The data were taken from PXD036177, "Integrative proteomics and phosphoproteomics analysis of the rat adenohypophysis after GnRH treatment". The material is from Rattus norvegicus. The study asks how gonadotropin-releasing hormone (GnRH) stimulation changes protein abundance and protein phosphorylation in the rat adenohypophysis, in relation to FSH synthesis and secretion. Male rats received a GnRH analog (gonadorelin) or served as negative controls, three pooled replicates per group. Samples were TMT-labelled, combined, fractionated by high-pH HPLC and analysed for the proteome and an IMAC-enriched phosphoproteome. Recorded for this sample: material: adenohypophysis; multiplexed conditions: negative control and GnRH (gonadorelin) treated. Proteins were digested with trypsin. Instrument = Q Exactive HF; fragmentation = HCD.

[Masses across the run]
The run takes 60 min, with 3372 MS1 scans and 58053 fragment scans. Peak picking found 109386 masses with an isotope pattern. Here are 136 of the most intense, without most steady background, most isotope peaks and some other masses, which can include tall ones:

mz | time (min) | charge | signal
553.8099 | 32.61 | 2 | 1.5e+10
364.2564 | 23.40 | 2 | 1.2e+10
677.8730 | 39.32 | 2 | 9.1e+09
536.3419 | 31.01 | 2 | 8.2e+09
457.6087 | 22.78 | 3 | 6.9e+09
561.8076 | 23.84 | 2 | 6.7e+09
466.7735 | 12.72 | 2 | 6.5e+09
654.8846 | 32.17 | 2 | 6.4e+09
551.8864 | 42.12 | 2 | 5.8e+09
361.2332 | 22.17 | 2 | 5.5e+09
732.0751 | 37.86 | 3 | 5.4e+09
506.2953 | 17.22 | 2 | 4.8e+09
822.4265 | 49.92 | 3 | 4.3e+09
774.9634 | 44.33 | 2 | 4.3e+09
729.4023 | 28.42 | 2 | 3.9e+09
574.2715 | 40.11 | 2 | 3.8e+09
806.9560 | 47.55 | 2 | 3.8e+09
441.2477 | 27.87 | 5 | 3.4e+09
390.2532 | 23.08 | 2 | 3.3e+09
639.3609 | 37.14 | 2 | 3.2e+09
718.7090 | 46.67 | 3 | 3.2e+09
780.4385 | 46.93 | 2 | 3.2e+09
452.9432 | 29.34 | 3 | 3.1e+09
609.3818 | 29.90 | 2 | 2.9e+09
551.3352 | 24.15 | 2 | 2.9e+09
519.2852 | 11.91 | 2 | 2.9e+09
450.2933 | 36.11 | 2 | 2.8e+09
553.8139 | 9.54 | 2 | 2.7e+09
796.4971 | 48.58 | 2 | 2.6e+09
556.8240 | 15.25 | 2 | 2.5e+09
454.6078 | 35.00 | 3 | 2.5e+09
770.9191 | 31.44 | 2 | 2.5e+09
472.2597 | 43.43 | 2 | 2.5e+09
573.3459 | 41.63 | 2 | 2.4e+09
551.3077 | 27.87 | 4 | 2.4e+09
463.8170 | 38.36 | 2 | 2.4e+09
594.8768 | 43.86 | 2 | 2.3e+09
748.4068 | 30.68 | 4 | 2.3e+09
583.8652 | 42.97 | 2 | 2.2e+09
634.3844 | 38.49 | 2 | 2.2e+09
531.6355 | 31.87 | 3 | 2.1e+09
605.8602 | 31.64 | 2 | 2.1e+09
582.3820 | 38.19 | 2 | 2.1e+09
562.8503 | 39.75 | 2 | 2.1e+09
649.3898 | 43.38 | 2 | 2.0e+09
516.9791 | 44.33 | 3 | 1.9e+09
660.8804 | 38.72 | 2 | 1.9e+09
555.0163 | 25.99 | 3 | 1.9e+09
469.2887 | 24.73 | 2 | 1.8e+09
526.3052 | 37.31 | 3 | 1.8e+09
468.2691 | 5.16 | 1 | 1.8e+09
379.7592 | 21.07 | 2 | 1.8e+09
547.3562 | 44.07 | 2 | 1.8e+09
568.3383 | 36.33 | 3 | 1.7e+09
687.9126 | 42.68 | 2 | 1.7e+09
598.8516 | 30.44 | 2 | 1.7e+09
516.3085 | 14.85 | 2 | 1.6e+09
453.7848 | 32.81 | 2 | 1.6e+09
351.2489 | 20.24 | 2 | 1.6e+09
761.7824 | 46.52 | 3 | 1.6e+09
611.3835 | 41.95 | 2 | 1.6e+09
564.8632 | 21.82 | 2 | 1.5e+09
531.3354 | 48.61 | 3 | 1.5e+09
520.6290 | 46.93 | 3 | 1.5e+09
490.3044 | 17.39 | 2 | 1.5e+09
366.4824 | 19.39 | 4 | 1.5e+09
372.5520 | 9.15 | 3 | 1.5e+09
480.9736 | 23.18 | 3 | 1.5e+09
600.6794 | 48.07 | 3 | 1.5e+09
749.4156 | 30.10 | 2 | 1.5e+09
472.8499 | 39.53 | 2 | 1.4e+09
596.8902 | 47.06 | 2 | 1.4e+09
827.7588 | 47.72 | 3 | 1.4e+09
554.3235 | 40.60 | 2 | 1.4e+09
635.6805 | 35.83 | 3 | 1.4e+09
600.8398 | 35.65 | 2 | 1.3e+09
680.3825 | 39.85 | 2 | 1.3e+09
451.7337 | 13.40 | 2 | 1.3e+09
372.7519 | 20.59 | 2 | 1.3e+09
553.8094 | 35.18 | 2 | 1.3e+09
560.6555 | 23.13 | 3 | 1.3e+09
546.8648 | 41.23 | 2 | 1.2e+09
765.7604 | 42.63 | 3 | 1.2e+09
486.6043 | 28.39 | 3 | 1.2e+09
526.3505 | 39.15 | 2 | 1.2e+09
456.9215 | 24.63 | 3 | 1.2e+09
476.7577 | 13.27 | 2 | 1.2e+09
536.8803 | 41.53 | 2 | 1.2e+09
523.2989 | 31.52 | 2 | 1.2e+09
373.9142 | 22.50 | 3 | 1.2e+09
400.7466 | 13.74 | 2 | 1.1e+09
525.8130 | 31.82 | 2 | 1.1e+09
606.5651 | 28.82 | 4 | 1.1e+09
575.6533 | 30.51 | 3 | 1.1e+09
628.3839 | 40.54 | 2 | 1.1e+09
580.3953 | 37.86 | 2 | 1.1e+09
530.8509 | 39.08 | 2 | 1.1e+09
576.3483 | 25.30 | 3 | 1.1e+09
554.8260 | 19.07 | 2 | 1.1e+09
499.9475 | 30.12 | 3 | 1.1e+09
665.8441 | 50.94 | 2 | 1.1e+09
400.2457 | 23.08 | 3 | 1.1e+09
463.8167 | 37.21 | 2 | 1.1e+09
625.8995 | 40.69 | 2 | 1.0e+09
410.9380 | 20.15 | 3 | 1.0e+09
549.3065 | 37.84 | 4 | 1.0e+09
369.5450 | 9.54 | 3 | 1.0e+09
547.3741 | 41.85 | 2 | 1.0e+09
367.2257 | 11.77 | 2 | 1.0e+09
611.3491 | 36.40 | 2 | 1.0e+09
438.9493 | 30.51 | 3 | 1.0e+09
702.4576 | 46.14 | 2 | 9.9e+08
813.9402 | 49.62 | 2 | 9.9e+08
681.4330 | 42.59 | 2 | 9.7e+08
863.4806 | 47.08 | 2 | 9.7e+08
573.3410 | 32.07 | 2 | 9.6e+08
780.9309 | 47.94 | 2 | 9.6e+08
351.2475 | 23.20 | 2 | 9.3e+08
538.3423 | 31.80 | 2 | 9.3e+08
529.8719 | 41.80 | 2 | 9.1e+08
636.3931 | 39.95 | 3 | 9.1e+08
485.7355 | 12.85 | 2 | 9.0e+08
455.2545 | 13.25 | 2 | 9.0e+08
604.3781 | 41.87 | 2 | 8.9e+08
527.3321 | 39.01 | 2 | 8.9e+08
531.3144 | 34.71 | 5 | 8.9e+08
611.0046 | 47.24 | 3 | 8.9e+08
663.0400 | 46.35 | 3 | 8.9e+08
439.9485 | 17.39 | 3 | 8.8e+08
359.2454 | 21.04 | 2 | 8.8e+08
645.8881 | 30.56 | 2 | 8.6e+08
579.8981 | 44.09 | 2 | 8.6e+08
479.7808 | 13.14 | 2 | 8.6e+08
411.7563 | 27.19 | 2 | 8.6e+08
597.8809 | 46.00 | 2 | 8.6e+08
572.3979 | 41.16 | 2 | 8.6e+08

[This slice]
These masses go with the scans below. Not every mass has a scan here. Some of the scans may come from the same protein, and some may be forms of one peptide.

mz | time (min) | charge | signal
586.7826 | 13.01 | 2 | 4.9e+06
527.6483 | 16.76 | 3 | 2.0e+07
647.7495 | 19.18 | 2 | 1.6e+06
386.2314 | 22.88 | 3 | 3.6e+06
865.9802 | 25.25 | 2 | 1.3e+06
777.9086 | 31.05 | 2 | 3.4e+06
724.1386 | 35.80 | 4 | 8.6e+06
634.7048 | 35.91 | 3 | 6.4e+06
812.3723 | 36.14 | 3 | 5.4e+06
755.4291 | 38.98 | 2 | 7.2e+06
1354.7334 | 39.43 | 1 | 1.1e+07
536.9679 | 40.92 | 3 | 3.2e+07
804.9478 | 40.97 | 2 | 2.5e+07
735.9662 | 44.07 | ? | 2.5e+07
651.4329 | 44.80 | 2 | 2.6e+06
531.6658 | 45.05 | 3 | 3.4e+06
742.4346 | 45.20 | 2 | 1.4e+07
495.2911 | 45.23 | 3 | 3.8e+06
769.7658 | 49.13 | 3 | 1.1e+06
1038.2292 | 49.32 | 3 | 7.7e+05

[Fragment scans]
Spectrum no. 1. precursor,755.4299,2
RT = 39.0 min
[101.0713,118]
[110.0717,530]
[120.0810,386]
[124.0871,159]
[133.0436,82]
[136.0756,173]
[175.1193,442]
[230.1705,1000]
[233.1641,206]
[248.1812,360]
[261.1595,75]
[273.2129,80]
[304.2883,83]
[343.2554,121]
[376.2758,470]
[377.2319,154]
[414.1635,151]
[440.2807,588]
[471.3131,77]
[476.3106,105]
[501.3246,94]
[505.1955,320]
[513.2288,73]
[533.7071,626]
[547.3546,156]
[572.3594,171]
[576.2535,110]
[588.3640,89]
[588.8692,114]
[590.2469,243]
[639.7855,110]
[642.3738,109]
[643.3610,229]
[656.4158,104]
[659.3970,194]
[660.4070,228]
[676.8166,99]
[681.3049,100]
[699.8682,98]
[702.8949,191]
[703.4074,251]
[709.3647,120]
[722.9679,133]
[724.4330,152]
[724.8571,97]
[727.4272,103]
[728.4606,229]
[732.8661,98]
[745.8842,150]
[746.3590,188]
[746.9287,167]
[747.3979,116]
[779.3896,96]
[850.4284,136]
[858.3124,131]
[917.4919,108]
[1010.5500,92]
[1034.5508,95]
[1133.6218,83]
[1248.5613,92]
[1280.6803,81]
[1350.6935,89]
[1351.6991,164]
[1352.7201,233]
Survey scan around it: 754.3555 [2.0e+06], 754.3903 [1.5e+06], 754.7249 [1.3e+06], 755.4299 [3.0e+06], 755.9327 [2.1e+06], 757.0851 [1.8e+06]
Likeliest peptide: (+229.16)-FVALAC(+57.02)NEK(+229.16)
Confidence: confident, 99%
Other possibilities: none
Protein: DNA fragmentation factor subunit alpha (Dffa, A0ABK0LL66)
Peak labels: y1 376.2758, y4 779.3896, y5 850.4284, y7 1034.5508, y8 1133.6218, b1 377.2319, b2 476.3106, b3 547.3546, p-NH3++ 746.9287, F immonium 120.0810, C(cam) immonium 133.0436, tag ion 230.1705

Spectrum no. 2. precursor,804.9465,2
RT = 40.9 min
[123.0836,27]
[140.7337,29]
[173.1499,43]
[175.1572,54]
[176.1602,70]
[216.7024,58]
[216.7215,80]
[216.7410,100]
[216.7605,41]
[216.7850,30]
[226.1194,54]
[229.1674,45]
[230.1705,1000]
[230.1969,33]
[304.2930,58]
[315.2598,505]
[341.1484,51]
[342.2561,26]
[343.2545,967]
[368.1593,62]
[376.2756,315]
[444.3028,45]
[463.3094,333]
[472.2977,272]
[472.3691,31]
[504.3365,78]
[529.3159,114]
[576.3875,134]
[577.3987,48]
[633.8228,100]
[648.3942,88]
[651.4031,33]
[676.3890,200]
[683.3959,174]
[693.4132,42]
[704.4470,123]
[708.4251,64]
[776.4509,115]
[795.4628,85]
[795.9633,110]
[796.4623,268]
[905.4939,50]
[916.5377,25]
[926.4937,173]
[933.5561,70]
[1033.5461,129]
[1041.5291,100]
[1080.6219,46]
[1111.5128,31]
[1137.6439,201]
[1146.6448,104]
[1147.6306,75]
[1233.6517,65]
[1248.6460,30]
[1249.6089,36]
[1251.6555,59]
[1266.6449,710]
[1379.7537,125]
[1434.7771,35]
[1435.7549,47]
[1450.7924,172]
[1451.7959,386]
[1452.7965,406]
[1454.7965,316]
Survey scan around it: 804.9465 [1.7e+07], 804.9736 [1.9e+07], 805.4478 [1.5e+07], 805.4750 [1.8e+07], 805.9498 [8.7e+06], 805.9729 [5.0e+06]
Likeliest peptide: (+229.16)-LPQDMSGFQK(+229.16)
Confidence: confident, 99%
Other possibilities: none
Protein: Complement component receptor 1-like protein (Cr1l, Q63135)
Peak labels: y1 376.2756, y2 504.3365, y3 651.4031, y4 708.4251, y5 795.4628, y6 926.4937, y7 1041.5291, y9 1266.6449, y9++ 633.8228, b1 343.2545, b4 683.3959, y9-H2O 1248.6460, y9-NH3 1249.6089, a1 315.2598, internal-PQD 341.1484, tag ion 230.1705
Probable co-eluting peptide: (+229.16)-LEGFQTQISK(+229.16) [z=2] - y2 463.3094, b2 472.2977, b3 529.3159, b4 676.3890, b6 905.4939, y6 933.5561, y7 1080.6219, y8 1137.6439, b8 1146.6448

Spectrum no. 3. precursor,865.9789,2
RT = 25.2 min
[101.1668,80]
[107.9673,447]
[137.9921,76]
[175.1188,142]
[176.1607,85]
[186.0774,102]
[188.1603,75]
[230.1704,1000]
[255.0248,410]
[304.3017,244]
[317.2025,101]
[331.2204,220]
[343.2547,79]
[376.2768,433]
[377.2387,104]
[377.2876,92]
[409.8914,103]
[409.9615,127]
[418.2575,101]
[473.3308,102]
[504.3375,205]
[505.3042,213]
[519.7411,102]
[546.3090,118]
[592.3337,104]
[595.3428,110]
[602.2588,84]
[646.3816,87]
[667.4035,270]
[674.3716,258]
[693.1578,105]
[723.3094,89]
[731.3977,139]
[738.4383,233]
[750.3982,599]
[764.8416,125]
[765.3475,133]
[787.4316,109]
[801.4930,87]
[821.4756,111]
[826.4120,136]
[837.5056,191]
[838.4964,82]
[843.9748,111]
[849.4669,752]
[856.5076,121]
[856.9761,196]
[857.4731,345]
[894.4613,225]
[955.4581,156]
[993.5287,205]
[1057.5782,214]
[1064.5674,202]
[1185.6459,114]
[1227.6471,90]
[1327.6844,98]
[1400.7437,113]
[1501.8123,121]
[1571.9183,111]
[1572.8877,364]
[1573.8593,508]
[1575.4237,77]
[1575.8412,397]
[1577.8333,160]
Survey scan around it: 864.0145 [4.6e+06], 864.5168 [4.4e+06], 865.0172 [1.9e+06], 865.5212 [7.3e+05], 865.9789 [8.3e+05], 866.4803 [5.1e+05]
Likeliest peptide: (+229.16)-TSQQGYVAYQK(+229.16)
Confidence: confident, 99%
Other possibilities: none
Protein: Ubiquitin carboxyl-terminal hydrolase 48 (Usp48, Q76LT8)
Peak labels: y1 376.2768, y2 504.3375, y3 667.4035, y4 738.4383, y5 837.5056, y7 1057.5782, y8 1185.6459, y10 1400.7437, b1 331.2204, b2 418.2575, b3 546.3090, b4 674.3716, b5 731.3977, b6 894.4613, b7 993.5287, b8 1064.5674, b9 1227.6471, p-H2O++ 856.9761, p-NH3++ 857.4731, tag ion 230.1704

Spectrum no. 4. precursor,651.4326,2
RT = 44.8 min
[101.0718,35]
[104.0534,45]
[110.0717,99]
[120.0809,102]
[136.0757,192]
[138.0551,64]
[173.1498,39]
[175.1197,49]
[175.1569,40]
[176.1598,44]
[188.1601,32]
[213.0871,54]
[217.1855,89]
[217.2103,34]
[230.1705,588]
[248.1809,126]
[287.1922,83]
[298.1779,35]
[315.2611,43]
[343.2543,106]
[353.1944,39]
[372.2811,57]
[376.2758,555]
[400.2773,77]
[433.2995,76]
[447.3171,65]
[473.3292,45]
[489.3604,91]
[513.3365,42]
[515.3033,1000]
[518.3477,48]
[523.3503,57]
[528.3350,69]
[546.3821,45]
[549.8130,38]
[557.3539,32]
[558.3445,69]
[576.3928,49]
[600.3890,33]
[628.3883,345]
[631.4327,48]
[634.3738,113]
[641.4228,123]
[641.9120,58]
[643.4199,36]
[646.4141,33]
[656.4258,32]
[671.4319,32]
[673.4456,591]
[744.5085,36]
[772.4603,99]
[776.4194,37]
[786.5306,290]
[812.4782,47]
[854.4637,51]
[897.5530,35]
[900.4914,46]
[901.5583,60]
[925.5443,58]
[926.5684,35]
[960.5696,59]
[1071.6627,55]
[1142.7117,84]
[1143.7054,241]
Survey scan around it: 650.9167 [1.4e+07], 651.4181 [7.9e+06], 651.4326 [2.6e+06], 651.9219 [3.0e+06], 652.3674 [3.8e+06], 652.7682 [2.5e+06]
Likeliest peptide: (+229.16)-SQILAALK(+229.16)
Confidence: fairly confident, 90%
Other possibilities: none
Protein: DNA fragmentation factor subunit alpha (Dffa, A0ABK0LL66)
Peak labels: y1 376.2758, y2 489.3604, y4 631.4327, b3 558.3445, b4 671.4319, Q immonium 101.0718, tag ion 230.1705

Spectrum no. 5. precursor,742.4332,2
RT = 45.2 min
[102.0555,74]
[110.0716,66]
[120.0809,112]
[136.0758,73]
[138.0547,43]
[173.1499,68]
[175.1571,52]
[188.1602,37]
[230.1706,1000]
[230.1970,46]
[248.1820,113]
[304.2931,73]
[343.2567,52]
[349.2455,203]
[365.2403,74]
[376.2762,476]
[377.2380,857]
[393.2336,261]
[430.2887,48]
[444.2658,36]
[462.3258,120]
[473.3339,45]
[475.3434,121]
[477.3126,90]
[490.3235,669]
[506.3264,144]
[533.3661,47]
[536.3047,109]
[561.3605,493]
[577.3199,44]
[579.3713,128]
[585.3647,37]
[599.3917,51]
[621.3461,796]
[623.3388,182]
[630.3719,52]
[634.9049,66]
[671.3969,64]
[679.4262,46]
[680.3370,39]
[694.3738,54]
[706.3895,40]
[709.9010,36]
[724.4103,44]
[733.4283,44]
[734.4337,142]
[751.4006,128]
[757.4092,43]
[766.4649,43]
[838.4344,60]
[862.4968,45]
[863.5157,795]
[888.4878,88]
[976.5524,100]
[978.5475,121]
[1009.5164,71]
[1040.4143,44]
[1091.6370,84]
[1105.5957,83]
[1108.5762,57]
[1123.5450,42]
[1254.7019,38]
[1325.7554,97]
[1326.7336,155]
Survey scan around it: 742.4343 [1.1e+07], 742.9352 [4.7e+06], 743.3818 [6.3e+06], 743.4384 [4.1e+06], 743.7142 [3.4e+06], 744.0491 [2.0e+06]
Likeliest peptide: (+229.16)-YIDPSGFVK(+229.16)
Confidence: confident, 99%
Other possibilities: none
Protein: Ubiquitin carboxyl-terminal hydrolase 48 (Usp48, Q76LT8)
Peak labels: y1 376.2762, y2 475.3434, y4 679.4262, y5 766.4649, y6 863.5157, y7 978.5475, y8 1091.6370, b1 393.2336, b2 506.3264, b3 621.3461, b7 1009.5164, b8 1108.5762, a1 365.2403, p-H2O++ 733.4283, F immonium 120.0809, Y immonium 136.0758, tag ion 230.1706

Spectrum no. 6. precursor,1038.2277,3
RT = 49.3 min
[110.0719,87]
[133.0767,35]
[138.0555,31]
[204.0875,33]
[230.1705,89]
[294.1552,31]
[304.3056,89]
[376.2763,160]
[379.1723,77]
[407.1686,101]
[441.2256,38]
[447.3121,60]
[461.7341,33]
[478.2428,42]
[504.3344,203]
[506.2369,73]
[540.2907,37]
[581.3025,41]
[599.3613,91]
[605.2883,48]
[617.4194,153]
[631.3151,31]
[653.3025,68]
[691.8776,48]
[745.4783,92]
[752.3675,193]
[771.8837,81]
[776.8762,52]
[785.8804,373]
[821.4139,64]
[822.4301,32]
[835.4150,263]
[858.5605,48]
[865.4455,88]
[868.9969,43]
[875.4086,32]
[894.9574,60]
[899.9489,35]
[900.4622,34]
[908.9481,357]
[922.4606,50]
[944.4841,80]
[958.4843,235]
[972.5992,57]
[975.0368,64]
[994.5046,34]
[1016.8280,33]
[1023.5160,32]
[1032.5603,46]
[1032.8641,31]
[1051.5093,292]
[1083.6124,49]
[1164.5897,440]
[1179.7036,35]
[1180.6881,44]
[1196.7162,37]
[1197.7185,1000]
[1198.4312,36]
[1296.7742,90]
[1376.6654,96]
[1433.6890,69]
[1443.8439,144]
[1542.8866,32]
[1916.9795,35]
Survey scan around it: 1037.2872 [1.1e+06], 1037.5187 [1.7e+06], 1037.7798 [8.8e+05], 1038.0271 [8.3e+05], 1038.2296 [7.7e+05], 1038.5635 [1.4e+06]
Likeliest peptide: (+229.16)-SC(+57.02)GAFLGELPN(+0.98)GHVFVPQNLQLGAK(+229.16)
Confidence: confident, 98%
Other possibilities: none
Protein: Complement component receptor 1-like protein (Cr1l, Q63135)
Peak labels: y1 376.2763, y2 447.3121, y3 504.3344, y4 617.4194, y5 745.4783, y6 858.5605, y7 972.5992, y9 1197.7185, y9++ 599.3613, y10 1296.7742, y11 1443.8439, y14++ 868.9969, y16++ 975.0368, b4 605.2883, b5 752.3675, b6 865.4455, b7 922.4606, b8 1051.5093, b9 1164.5897, b11 1376.6654, b12 1433.6890, b13++ 785.8804, b14++ 835.4150, b15++ 908.9481, b16++ 958.4843, y9-NH3 1180.6881, b13-H2O++ 776.8762, b15-H2O++ 899.9489, a8 1023.5160, p-NH3+++ 1032.5603, internal-GHV 294.1552, internal-PN(+0.98)GH 407.1686, internal-GHVF 441.2256, internal-PN(+0.98)GHV 506.2369, internal-PQNLQ 581.3025, internal-PN(+0.98)GHVF 653.3025, H immonium 110.0719, tag ion 230.1705

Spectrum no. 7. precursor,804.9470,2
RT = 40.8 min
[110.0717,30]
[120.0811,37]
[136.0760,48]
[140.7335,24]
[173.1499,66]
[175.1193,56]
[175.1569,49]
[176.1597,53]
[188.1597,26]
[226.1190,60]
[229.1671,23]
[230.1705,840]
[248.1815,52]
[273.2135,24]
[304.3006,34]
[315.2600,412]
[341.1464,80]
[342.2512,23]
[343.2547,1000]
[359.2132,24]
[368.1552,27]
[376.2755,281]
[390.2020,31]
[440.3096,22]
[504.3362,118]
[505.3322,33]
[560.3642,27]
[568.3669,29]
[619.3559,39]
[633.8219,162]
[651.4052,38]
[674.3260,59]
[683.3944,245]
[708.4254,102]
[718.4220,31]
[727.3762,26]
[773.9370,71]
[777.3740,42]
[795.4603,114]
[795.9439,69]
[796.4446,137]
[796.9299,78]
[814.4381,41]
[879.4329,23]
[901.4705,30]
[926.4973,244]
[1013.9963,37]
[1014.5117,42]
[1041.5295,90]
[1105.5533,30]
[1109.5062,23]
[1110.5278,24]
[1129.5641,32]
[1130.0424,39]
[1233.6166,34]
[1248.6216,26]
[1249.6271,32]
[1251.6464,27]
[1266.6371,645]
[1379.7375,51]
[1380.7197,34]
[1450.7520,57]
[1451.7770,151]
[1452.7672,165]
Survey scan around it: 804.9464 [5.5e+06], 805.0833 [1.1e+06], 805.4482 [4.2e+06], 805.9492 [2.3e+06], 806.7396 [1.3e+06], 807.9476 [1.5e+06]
The same precursor as scan 2 and at about the same time. Shared peaks include that scan's y2, y3, y4, y5, y6, y7, y9 and y9++.
Likeliest peptide: (+229.16)-LPQDMSGFQK(+229.16)
Confidence: confident, 99%
Other possibilities: none
Protein: Complement component receptor 1-like protein (Cr1l, Q63135)
Peak labels: y1 376.2755, y2 504.3362, y3 651.4052, y4 708.4254, y5 795.4603, y6 926.4973, y7 1041.5295, y9 1266.6371, y9++ 633.8219, b1 343.2547, b2 440.3096, b3 568.3669, b4 683.3944, b5 814.4381, b6 901.4705, b8 1105.5533, b9 1233.6166, y9-H2O 1248.6216, a1 315.2600, p-H2O++ 795.9439, internal-PQ 226.1190, internal-PQD 341.1464, F immonium 120.0811, tag ion 230.1705, y9-H2O isotope 1249.6271

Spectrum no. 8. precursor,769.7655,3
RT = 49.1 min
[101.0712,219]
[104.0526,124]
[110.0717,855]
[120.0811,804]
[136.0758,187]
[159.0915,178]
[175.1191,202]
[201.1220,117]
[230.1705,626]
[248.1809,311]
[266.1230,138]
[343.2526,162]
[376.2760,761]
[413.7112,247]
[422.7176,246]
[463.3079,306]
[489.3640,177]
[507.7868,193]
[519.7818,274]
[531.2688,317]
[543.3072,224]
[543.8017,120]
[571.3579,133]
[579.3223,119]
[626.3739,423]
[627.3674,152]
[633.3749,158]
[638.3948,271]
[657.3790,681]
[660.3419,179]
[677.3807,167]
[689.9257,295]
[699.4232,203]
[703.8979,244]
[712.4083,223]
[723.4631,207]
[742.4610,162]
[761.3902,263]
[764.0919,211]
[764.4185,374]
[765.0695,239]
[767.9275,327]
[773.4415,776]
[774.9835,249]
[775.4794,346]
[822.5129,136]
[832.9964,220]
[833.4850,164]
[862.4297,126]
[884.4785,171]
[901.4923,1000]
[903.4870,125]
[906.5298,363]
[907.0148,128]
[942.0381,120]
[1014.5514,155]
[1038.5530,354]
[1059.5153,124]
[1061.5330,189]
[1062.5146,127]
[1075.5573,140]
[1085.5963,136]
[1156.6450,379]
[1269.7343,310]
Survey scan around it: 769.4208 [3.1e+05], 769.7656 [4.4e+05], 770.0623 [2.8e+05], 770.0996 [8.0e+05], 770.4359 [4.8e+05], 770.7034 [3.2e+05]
Likeliest peptide: (+229.16)-DLIQSDIAALHQFYSK(+229.16)
Confidence: confident, 99%
Other possibilities: none
Protein: N-lysine methyltransferase SMYD2 (Smyd2, Q7M6Z3)
Peak labels: y1 376.2760, y2 463.3079, y3 626.3739, y4 773.4415, y6 1038.5530, y6++ 519.7818, b3 571.3579, b4 699.4232, b6 901.4923, b7 1014.5514, b8 1085.5963, b9 1156.6450, b10 1269.7343, b11++ 703.8979, b12++ 767.9275, y5-NH3 884.4785, p-NH3+++ 764.0919, internal-HQ 266.1230, Q immonium 101.0712, H immonium 110.0717, F immonium 120.0811, Y immonium 136.0758, tag ion 230.1705

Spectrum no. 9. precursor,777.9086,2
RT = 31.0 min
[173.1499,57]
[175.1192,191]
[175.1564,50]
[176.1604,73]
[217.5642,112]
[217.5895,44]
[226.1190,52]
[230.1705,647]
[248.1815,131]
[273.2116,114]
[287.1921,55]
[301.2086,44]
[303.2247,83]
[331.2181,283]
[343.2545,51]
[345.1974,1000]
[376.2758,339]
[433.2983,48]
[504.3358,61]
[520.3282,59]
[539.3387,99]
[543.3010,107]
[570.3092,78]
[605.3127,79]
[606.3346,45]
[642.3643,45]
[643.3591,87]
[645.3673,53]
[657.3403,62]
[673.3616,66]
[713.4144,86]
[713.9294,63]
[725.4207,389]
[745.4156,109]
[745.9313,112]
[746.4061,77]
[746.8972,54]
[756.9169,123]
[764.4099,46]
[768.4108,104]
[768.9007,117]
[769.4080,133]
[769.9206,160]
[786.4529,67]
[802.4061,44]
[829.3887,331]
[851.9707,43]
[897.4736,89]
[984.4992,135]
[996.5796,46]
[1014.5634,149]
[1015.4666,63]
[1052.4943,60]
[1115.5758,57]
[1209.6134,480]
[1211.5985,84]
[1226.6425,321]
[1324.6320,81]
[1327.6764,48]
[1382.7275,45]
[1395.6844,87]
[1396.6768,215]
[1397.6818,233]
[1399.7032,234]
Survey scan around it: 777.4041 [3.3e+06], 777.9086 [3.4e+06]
Likeliest peptide: (+229.16)-DPQSGDWYK(+229.16) picked at isotope +1
Confidence: confident, 99%
Other possibilities: none
Protein: Ubiquitin carboxyl-terminal hydrolase 48 (Usp48, Q76LT8)
Peak labels: y1 376.2758, y2 539.3387, y3 725.4207, y5 897.4736, y6 984.4992, y8 1209.6134, y8++ 605.3127, b1 345.1974, b3 570.3092, b4 657.3403, b6 829.3887, b7 1015.4666, tag ion 230.1705

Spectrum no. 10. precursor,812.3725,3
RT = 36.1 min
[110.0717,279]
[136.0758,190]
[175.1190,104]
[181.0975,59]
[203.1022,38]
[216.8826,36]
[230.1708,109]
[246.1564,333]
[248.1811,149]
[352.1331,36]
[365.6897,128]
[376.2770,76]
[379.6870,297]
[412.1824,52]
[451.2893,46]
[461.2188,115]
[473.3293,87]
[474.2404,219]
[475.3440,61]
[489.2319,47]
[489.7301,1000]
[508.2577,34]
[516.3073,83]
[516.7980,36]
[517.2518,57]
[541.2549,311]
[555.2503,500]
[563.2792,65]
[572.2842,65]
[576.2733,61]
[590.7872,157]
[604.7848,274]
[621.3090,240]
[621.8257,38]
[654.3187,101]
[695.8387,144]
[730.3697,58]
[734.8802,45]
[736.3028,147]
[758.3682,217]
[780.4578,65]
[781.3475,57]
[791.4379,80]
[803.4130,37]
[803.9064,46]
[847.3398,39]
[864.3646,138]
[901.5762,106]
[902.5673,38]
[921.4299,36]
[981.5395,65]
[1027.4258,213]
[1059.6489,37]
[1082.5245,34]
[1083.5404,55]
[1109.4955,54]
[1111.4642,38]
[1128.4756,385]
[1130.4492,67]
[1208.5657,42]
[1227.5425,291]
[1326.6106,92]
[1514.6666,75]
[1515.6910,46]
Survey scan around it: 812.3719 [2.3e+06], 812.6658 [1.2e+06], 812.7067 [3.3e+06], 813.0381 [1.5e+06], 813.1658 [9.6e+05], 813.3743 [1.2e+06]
Likeliest peptide: (+229.16)-EDFHYGMVVTYQC(+57.02)NTDAR
Confidence: confident, 99%
Other possibilities: none
Protein: Complement component receptor 1-like protein (Cr1l, Q63135)
Peak labels: y1 175.1190, y2 246.1564, y3++ 181.0975, y5 576.2733, y6 736.3028, y7 864.3646, y8 1027.4258, y9 1128.4756, y10 1227.5425, y11 1326.6106, y13 1514.6666, b2 474.2404, b3 621.3090, b4 758.3682, b4++ 379.6870, b5 921.4299, b5++ 461.2188, b6++ 489.7301, b7 1109.4955, b7++ 555.2503, b8 1208.5657, b8++ 604.7848, b9++ 654.3187, y7-NH3 847.3398, b10-H2O++ 695.8387, a4 730.3697, internal-YGM 352.1331, H immonium 110.0717, Y immonium 136.0758, tag ion 230.1708

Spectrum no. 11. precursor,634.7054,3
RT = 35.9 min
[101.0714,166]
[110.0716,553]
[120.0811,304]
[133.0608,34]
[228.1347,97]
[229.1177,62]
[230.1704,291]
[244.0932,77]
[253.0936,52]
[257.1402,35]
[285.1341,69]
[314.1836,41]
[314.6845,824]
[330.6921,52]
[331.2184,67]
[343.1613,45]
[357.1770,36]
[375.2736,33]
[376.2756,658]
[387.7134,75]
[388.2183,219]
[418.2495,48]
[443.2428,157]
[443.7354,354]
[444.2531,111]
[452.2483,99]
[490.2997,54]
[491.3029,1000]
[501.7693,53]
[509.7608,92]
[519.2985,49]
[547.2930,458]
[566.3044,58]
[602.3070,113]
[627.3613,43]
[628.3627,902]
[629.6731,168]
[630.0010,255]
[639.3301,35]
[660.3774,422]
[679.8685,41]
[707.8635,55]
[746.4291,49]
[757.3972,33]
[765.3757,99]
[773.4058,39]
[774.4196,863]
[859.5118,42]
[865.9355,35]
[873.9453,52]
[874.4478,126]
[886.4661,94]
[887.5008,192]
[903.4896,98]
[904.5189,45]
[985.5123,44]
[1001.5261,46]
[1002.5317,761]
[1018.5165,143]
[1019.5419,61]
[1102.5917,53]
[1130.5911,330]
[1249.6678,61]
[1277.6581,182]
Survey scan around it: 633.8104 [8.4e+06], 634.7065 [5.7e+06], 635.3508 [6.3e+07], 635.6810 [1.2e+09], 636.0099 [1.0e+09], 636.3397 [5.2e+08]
Likeliest peptide: unidentified

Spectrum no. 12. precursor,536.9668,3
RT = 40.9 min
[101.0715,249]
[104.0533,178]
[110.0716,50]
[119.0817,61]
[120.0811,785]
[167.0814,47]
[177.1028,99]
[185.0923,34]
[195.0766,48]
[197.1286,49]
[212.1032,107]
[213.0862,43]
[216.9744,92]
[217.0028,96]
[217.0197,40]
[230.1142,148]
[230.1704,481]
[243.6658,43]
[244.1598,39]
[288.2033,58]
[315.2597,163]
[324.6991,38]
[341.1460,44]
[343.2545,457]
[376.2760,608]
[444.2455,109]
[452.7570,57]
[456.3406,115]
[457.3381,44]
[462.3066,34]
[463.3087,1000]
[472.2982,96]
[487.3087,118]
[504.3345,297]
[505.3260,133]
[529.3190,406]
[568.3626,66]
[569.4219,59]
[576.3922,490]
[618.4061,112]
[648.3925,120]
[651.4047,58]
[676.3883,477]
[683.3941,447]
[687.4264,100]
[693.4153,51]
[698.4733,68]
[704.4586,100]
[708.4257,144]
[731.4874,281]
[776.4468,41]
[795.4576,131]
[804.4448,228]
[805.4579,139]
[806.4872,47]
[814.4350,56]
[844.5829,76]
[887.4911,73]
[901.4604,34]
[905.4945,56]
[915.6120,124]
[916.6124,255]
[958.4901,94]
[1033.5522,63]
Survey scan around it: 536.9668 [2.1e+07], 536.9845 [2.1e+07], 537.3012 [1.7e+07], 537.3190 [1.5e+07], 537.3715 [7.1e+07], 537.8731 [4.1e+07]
The same neutral mass as scan 2, in a different charge state and at about the same time. Shared peaks include that scan's b1, b4, y1, y2, y3, y4 and y5.
Likeliest peptide: (+229.16)-LPQDMSGFQK(+229.16)
Confidence: confident, 99%
Other possibilities: none
Protein: Complement component receptor 1-like protein (Cr1l, Q63135)
Peak labels: y1 376.2760, y2 504.3345, y3 651.4047, y4 708.4257, y5 795.4576, b1 343.2545, b3 568.3626, b4 683.3941, b5 814.4350, b6 901.4604, b7 958.4901, y2-NH3 487.3087, y2-NH3++ 244.1598, a1 315.2597, internal-PQD 341.1460, Q immonium 101.0715, M immonium 104.0533, F immonium 120.0811, tag ion 230.1704
Probable co-eluting peptide: (+229.16)-LEGFQTQISK(+229.16) [z=3] - y2 463.3087, b2 472.2982, b3 529.3190, y3 576.3922, b4 676.3883, b5 804.4448, b6 905.4945, b7 1033.5522

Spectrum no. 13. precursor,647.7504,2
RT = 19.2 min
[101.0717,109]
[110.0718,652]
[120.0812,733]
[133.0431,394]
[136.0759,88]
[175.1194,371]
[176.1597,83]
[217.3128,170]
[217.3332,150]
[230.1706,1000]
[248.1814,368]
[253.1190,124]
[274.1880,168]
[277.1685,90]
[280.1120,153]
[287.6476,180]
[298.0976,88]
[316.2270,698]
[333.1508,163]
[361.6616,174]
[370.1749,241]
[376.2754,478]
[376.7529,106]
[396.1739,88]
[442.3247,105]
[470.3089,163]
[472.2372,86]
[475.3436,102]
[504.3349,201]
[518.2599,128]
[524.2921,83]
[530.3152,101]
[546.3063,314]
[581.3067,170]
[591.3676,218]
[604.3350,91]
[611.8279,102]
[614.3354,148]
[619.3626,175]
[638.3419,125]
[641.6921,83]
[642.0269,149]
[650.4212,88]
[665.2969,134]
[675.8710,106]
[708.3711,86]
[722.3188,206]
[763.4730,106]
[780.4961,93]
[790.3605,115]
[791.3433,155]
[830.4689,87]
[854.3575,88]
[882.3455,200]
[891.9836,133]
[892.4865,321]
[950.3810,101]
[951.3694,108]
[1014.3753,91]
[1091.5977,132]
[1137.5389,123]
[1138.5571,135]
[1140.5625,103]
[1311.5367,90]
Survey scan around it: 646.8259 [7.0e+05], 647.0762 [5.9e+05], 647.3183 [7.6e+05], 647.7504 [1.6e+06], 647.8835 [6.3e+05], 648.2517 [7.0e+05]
Likeliest peptide: unassigned

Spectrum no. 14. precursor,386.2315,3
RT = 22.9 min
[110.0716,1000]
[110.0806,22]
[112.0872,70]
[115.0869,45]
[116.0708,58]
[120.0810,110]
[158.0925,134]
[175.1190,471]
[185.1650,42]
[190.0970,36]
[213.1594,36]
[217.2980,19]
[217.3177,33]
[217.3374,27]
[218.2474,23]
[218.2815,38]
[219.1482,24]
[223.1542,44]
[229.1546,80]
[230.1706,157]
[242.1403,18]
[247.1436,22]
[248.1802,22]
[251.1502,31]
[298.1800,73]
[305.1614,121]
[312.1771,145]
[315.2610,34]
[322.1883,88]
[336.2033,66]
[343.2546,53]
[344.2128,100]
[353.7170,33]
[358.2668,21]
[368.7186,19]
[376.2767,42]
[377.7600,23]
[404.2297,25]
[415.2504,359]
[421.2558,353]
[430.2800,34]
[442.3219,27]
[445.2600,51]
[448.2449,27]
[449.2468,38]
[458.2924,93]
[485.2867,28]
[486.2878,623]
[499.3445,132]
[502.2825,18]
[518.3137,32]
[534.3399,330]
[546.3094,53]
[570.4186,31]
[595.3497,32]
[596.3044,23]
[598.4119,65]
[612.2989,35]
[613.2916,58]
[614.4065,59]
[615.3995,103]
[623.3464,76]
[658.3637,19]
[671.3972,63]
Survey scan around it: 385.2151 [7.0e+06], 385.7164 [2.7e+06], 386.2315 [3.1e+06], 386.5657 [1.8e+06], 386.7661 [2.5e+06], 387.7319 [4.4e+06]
Likeliest peptide: (+229.16)-NAAHIVFR
Confidence: confident, 99%
Other possibilities: none
Protein: Pyridine nucleotide-disulfide oxidoreductase domain-containing protein 2 (Pyroxd2, Q68FT3)
Peak labels: y1 175.1190, y2 322.1883, y3 421.2558, y4 534.3399, y5 671.3972, y5++ 336.2033, b1 344.2128, b2 415.2504, b3 486.2878, b4 623.3464, b4++ 312.1771, b5++ 368.7186, y1-NH3 158.0925, y2-NH3 305.1614, y3-NH3 404.2297, a3 458.2924, a4 595.3497, internal-IV-CO 185.1650, internal-IV 213.1594, internal-VF-CO 219.1482, internal-HI-CO 223.1542, internal-VF 247.1436, internal-HI 251.1502, H immonium 110.0716, R-NH3 immonium 112.0872, F immonium 120.0810, tag ion 230.1706

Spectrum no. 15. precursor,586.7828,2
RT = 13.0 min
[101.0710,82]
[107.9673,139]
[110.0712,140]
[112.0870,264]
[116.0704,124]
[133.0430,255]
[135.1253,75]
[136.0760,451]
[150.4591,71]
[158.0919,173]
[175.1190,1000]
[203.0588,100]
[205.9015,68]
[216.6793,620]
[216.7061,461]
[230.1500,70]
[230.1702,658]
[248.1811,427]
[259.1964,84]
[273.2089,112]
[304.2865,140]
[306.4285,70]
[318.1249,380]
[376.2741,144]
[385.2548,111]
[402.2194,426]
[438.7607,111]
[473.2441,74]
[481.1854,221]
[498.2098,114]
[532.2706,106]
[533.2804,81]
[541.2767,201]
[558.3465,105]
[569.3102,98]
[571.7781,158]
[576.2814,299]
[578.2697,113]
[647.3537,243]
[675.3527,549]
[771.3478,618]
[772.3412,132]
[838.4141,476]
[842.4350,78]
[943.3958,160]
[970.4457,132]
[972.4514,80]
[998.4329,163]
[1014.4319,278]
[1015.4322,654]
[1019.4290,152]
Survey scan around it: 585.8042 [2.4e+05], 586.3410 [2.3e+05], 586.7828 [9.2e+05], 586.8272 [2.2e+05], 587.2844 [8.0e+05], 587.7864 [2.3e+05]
Likeliest peptide: (+229.16)-GDSSVYC(+57.02)R
Confidence: fairly confident, 95%
Other possibilities: none
Protein: Complement component receptor 1-like protein (Cr1l, Q63135)
Peak labels: y1 175.1190, y3 498.2098, y6 771.3478, b2 402.2194, b4 576.2814, b5 675.3527, b6 838.4141, b7 998.4329, y1-NH3 158.0919, y2-NH3 318.1249, y3-NH3 481.1854, a1 259.1964, a5 647.3537, a7 970.4457, p-NH3++ 578.2697, R-NH3 immonium 112.0870, C(cam) immonium 133.0430, Y immonium 136.0760, tag ion 230.1702

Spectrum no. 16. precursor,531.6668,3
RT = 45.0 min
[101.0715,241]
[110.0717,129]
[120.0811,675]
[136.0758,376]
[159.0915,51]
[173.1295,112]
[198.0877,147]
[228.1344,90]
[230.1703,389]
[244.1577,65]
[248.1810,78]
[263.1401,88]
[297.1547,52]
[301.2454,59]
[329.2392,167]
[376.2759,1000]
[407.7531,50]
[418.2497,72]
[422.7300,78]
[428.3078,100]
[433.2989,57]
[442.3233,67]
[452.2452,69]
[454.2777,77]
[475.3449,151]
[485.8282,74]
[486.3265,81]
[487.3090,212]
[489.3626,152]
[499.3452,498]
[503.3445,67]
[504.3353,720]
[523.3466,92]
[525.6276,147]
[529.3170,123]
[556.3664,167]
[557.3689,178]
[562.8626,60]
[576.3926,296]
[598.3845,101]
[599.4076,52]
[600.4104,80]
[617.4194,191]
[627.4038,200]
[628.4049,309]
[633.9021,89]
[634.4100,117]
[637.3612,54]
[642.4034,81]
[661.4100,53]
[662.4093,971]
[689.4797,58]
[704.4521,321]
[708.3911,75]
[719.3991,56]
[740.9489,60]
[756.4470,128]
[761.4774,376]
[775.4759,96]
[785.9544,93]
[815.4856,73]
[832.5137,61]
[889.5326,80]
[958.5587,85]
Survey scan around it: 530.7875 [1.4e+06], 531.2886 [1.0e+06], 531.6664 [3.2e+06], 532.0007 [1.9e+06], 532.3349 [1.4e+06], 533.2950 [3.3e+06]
Likeliest peptide: (+229.16)-VVAYVQSLQK(+229.16)
Confidence: confident, 99%
Other possibilities: none
Protein: Geranylgeranyl transferase type-2 subunit beta (Rabggtb, Q08603)
Peak labels: y1 376.2759, y2 504.3353, y3 617.4194, y4 704.4521, y5 832.5137, b1 329.2392, b2 428.3078, b3 499.3452, b4 662.4093, b5 761.4774, b6 889.5326, y2-H2O 486.3265, y2-NH3 487.3090, y2-NH3++ 244.1577, y3-H2O 599.4076, y5-NH3 815.4856, y5-H2O++ 407.7531, b7-H2O 958.5587, a1 301.2454, a4 634.4100, internal-VQ 228.1344, internal-YV 263.1401, Q immonium 101.0715, Y immonium 136.0758, tag ion 230.1703

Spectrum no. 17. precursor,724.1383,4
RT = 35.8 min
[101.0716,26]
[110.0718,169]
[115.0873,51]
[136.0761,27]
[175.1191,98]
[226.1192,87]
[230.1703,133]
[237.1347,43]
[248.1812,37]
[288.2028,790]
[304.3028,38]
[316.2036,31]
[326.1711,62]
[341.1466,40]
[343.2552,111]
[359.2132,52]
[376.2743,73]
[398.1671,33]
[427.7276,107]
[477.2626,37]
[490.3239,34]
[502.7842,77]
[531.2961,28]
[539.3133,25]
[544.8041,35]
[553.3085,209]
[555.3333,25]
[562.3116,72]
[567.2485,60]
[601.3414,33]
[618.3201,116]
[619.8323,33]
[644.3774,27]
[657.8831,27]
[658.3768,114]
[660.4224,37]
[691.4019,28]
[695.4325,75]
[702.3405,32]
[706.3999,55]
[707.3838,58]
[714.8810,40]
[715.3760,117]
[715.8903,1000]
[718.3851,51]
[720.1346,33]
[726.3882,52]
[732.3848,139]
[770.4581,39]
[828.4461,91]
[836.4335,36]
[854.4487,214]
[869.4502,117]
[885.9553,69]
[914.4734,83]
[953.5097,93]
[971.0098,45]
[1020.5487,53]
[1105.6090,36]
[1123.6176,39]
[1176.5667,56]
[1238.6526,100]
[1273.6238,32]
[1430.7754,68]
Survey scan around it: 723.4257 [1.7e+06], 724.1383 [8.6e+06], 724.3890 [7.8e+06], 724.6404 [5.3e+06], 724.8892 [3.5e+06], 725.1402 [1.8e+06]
Likeliest peptide: (+229.16)-K(+229.16)QC(+57.02)ETPLDPQN(+0.98)GIVHVNTDIR
Confidence: confident, 99%
Other possibilities: none
Protein: Complement component receptor 1-like protein (Cr1l, Q63135)
Peak labels: y1 175.1191, y2 288.2028, y5 618.3201, y7 854.4487, y7++ 427.7276, y8 953.5097, y8++ 477.2626, y10 1123.6176, y10++ 562.3116, y11 1238.6526, y11++ 619.8323, y13++ 732.3848, b4++ 502.7842, b5 1105.6090, b5++ 553.3085, b7++ 658.3768, b8 1430.7754, b8++ 715.8903, b10++ 828.4461, b11++ 885.9553, b12++ 914.4734, b13++ 971.0098, b14++ 1020.5487, b15+++ 726.3882, b19+++ 869.4502, y7-H2O 836.4335, b8-NH3++ 707.3838, internal-PQ 226.1192, internal-VH 237.1347, internal-PLD 326.1711, internal-DPQ 341.1466, internal-PQN(+0.98)G 398.1671, Q immonium 101.0716, H immonium 110.0718, tag ion 230.1703

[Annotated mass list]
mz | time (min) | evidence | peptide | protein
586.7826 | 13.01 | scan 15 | (+229.16)-GDSSVYC(+57.02)R | Cr1l
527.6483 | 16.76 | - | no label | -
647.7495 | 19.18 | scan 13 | no label | -
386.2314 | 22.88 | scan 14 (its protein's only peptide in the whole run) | (+229.16)-NAAHIVFR | Pyroxd2 (rests on one peptide)
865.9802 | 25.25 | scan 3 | (+229.16)-TSQQGYVAYQK(+229.16) | Usp48
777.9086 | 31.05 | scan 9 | (+229.16)-DPQSGDWYK(+229.16) picked at isotope +1 | Usp48
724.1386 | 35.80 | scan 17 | (+229.16)-K(+229.16)QC(+57.02)ETPLDPQN(+0.98)GIVHVNTDIR | Cr1l
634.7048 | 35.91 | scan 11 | no label | -
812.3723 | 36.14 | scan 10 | (+229.16)-EDFHYGMVVTYQC(+57.02)NTDAR | Cr1l
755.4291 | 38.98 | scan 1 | (+229.16)-FVALAC(+57.02)NEK(+229.16) | Dffa
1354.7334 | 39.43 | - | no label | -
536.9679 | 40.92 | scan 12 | (+229.16)-LPQDMSGFQK(+229.16) | Cr1l
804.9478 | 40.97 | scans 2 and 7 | (+229.16)-LPQDMSGFQK(+229.16) | Cr1l
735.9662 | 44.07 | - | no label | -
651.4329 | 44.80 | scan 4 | (+229.16)-SQILAALK(+229.16) | Dffa
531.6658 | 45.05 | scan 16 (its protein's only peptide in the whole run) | (+229.16)-VVAYVQSLQK(+229.16) | Rabggtb (rests on one peptide)
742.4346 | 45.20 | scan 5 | (+229.16)-YIDPSGFVK(+229.16) | Usp48
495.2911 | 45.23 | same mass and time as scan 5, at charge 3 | (+229.16)-YIDPSGFVK(+229.16) | Usp48
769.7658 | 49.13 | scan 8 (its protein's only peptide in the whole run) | (+229.16)-DLIQSDIAALHQFYSK(+229.16) | Smyd2 (rests on one peptide)
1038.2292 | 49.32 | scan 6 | (+229.16)-SC(+57.02)GAFLGELPN(+0.98)GHVFVPQNLQLGAK(+229.16) | Cr1l

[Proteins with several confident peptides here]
- Scans 1 and 4: 2 peptides of DNA fragmentation factor subunit alpha (Dffa, A0ABK0LL66). These scans cover residues 85-93 and 239-246 of its 331 residues.
- Scans 2, 6, 7, 10, 12, 15 and 17: 5 peptides of Complement component receptor 1-like protein (Cr1l, Q63135). These scans cover residues 97-117, 178-195, 269-276, 293-317 and 359-368 of its 559 residues.
- Scans 3, 5 and 9: 3 peptides of Ubiquitin carboxyl-terminal hydrolase 48 (Usp48, Q76LT8). These scans cover residues 162-170, 360-368 and 920-930 of its 1036 residues.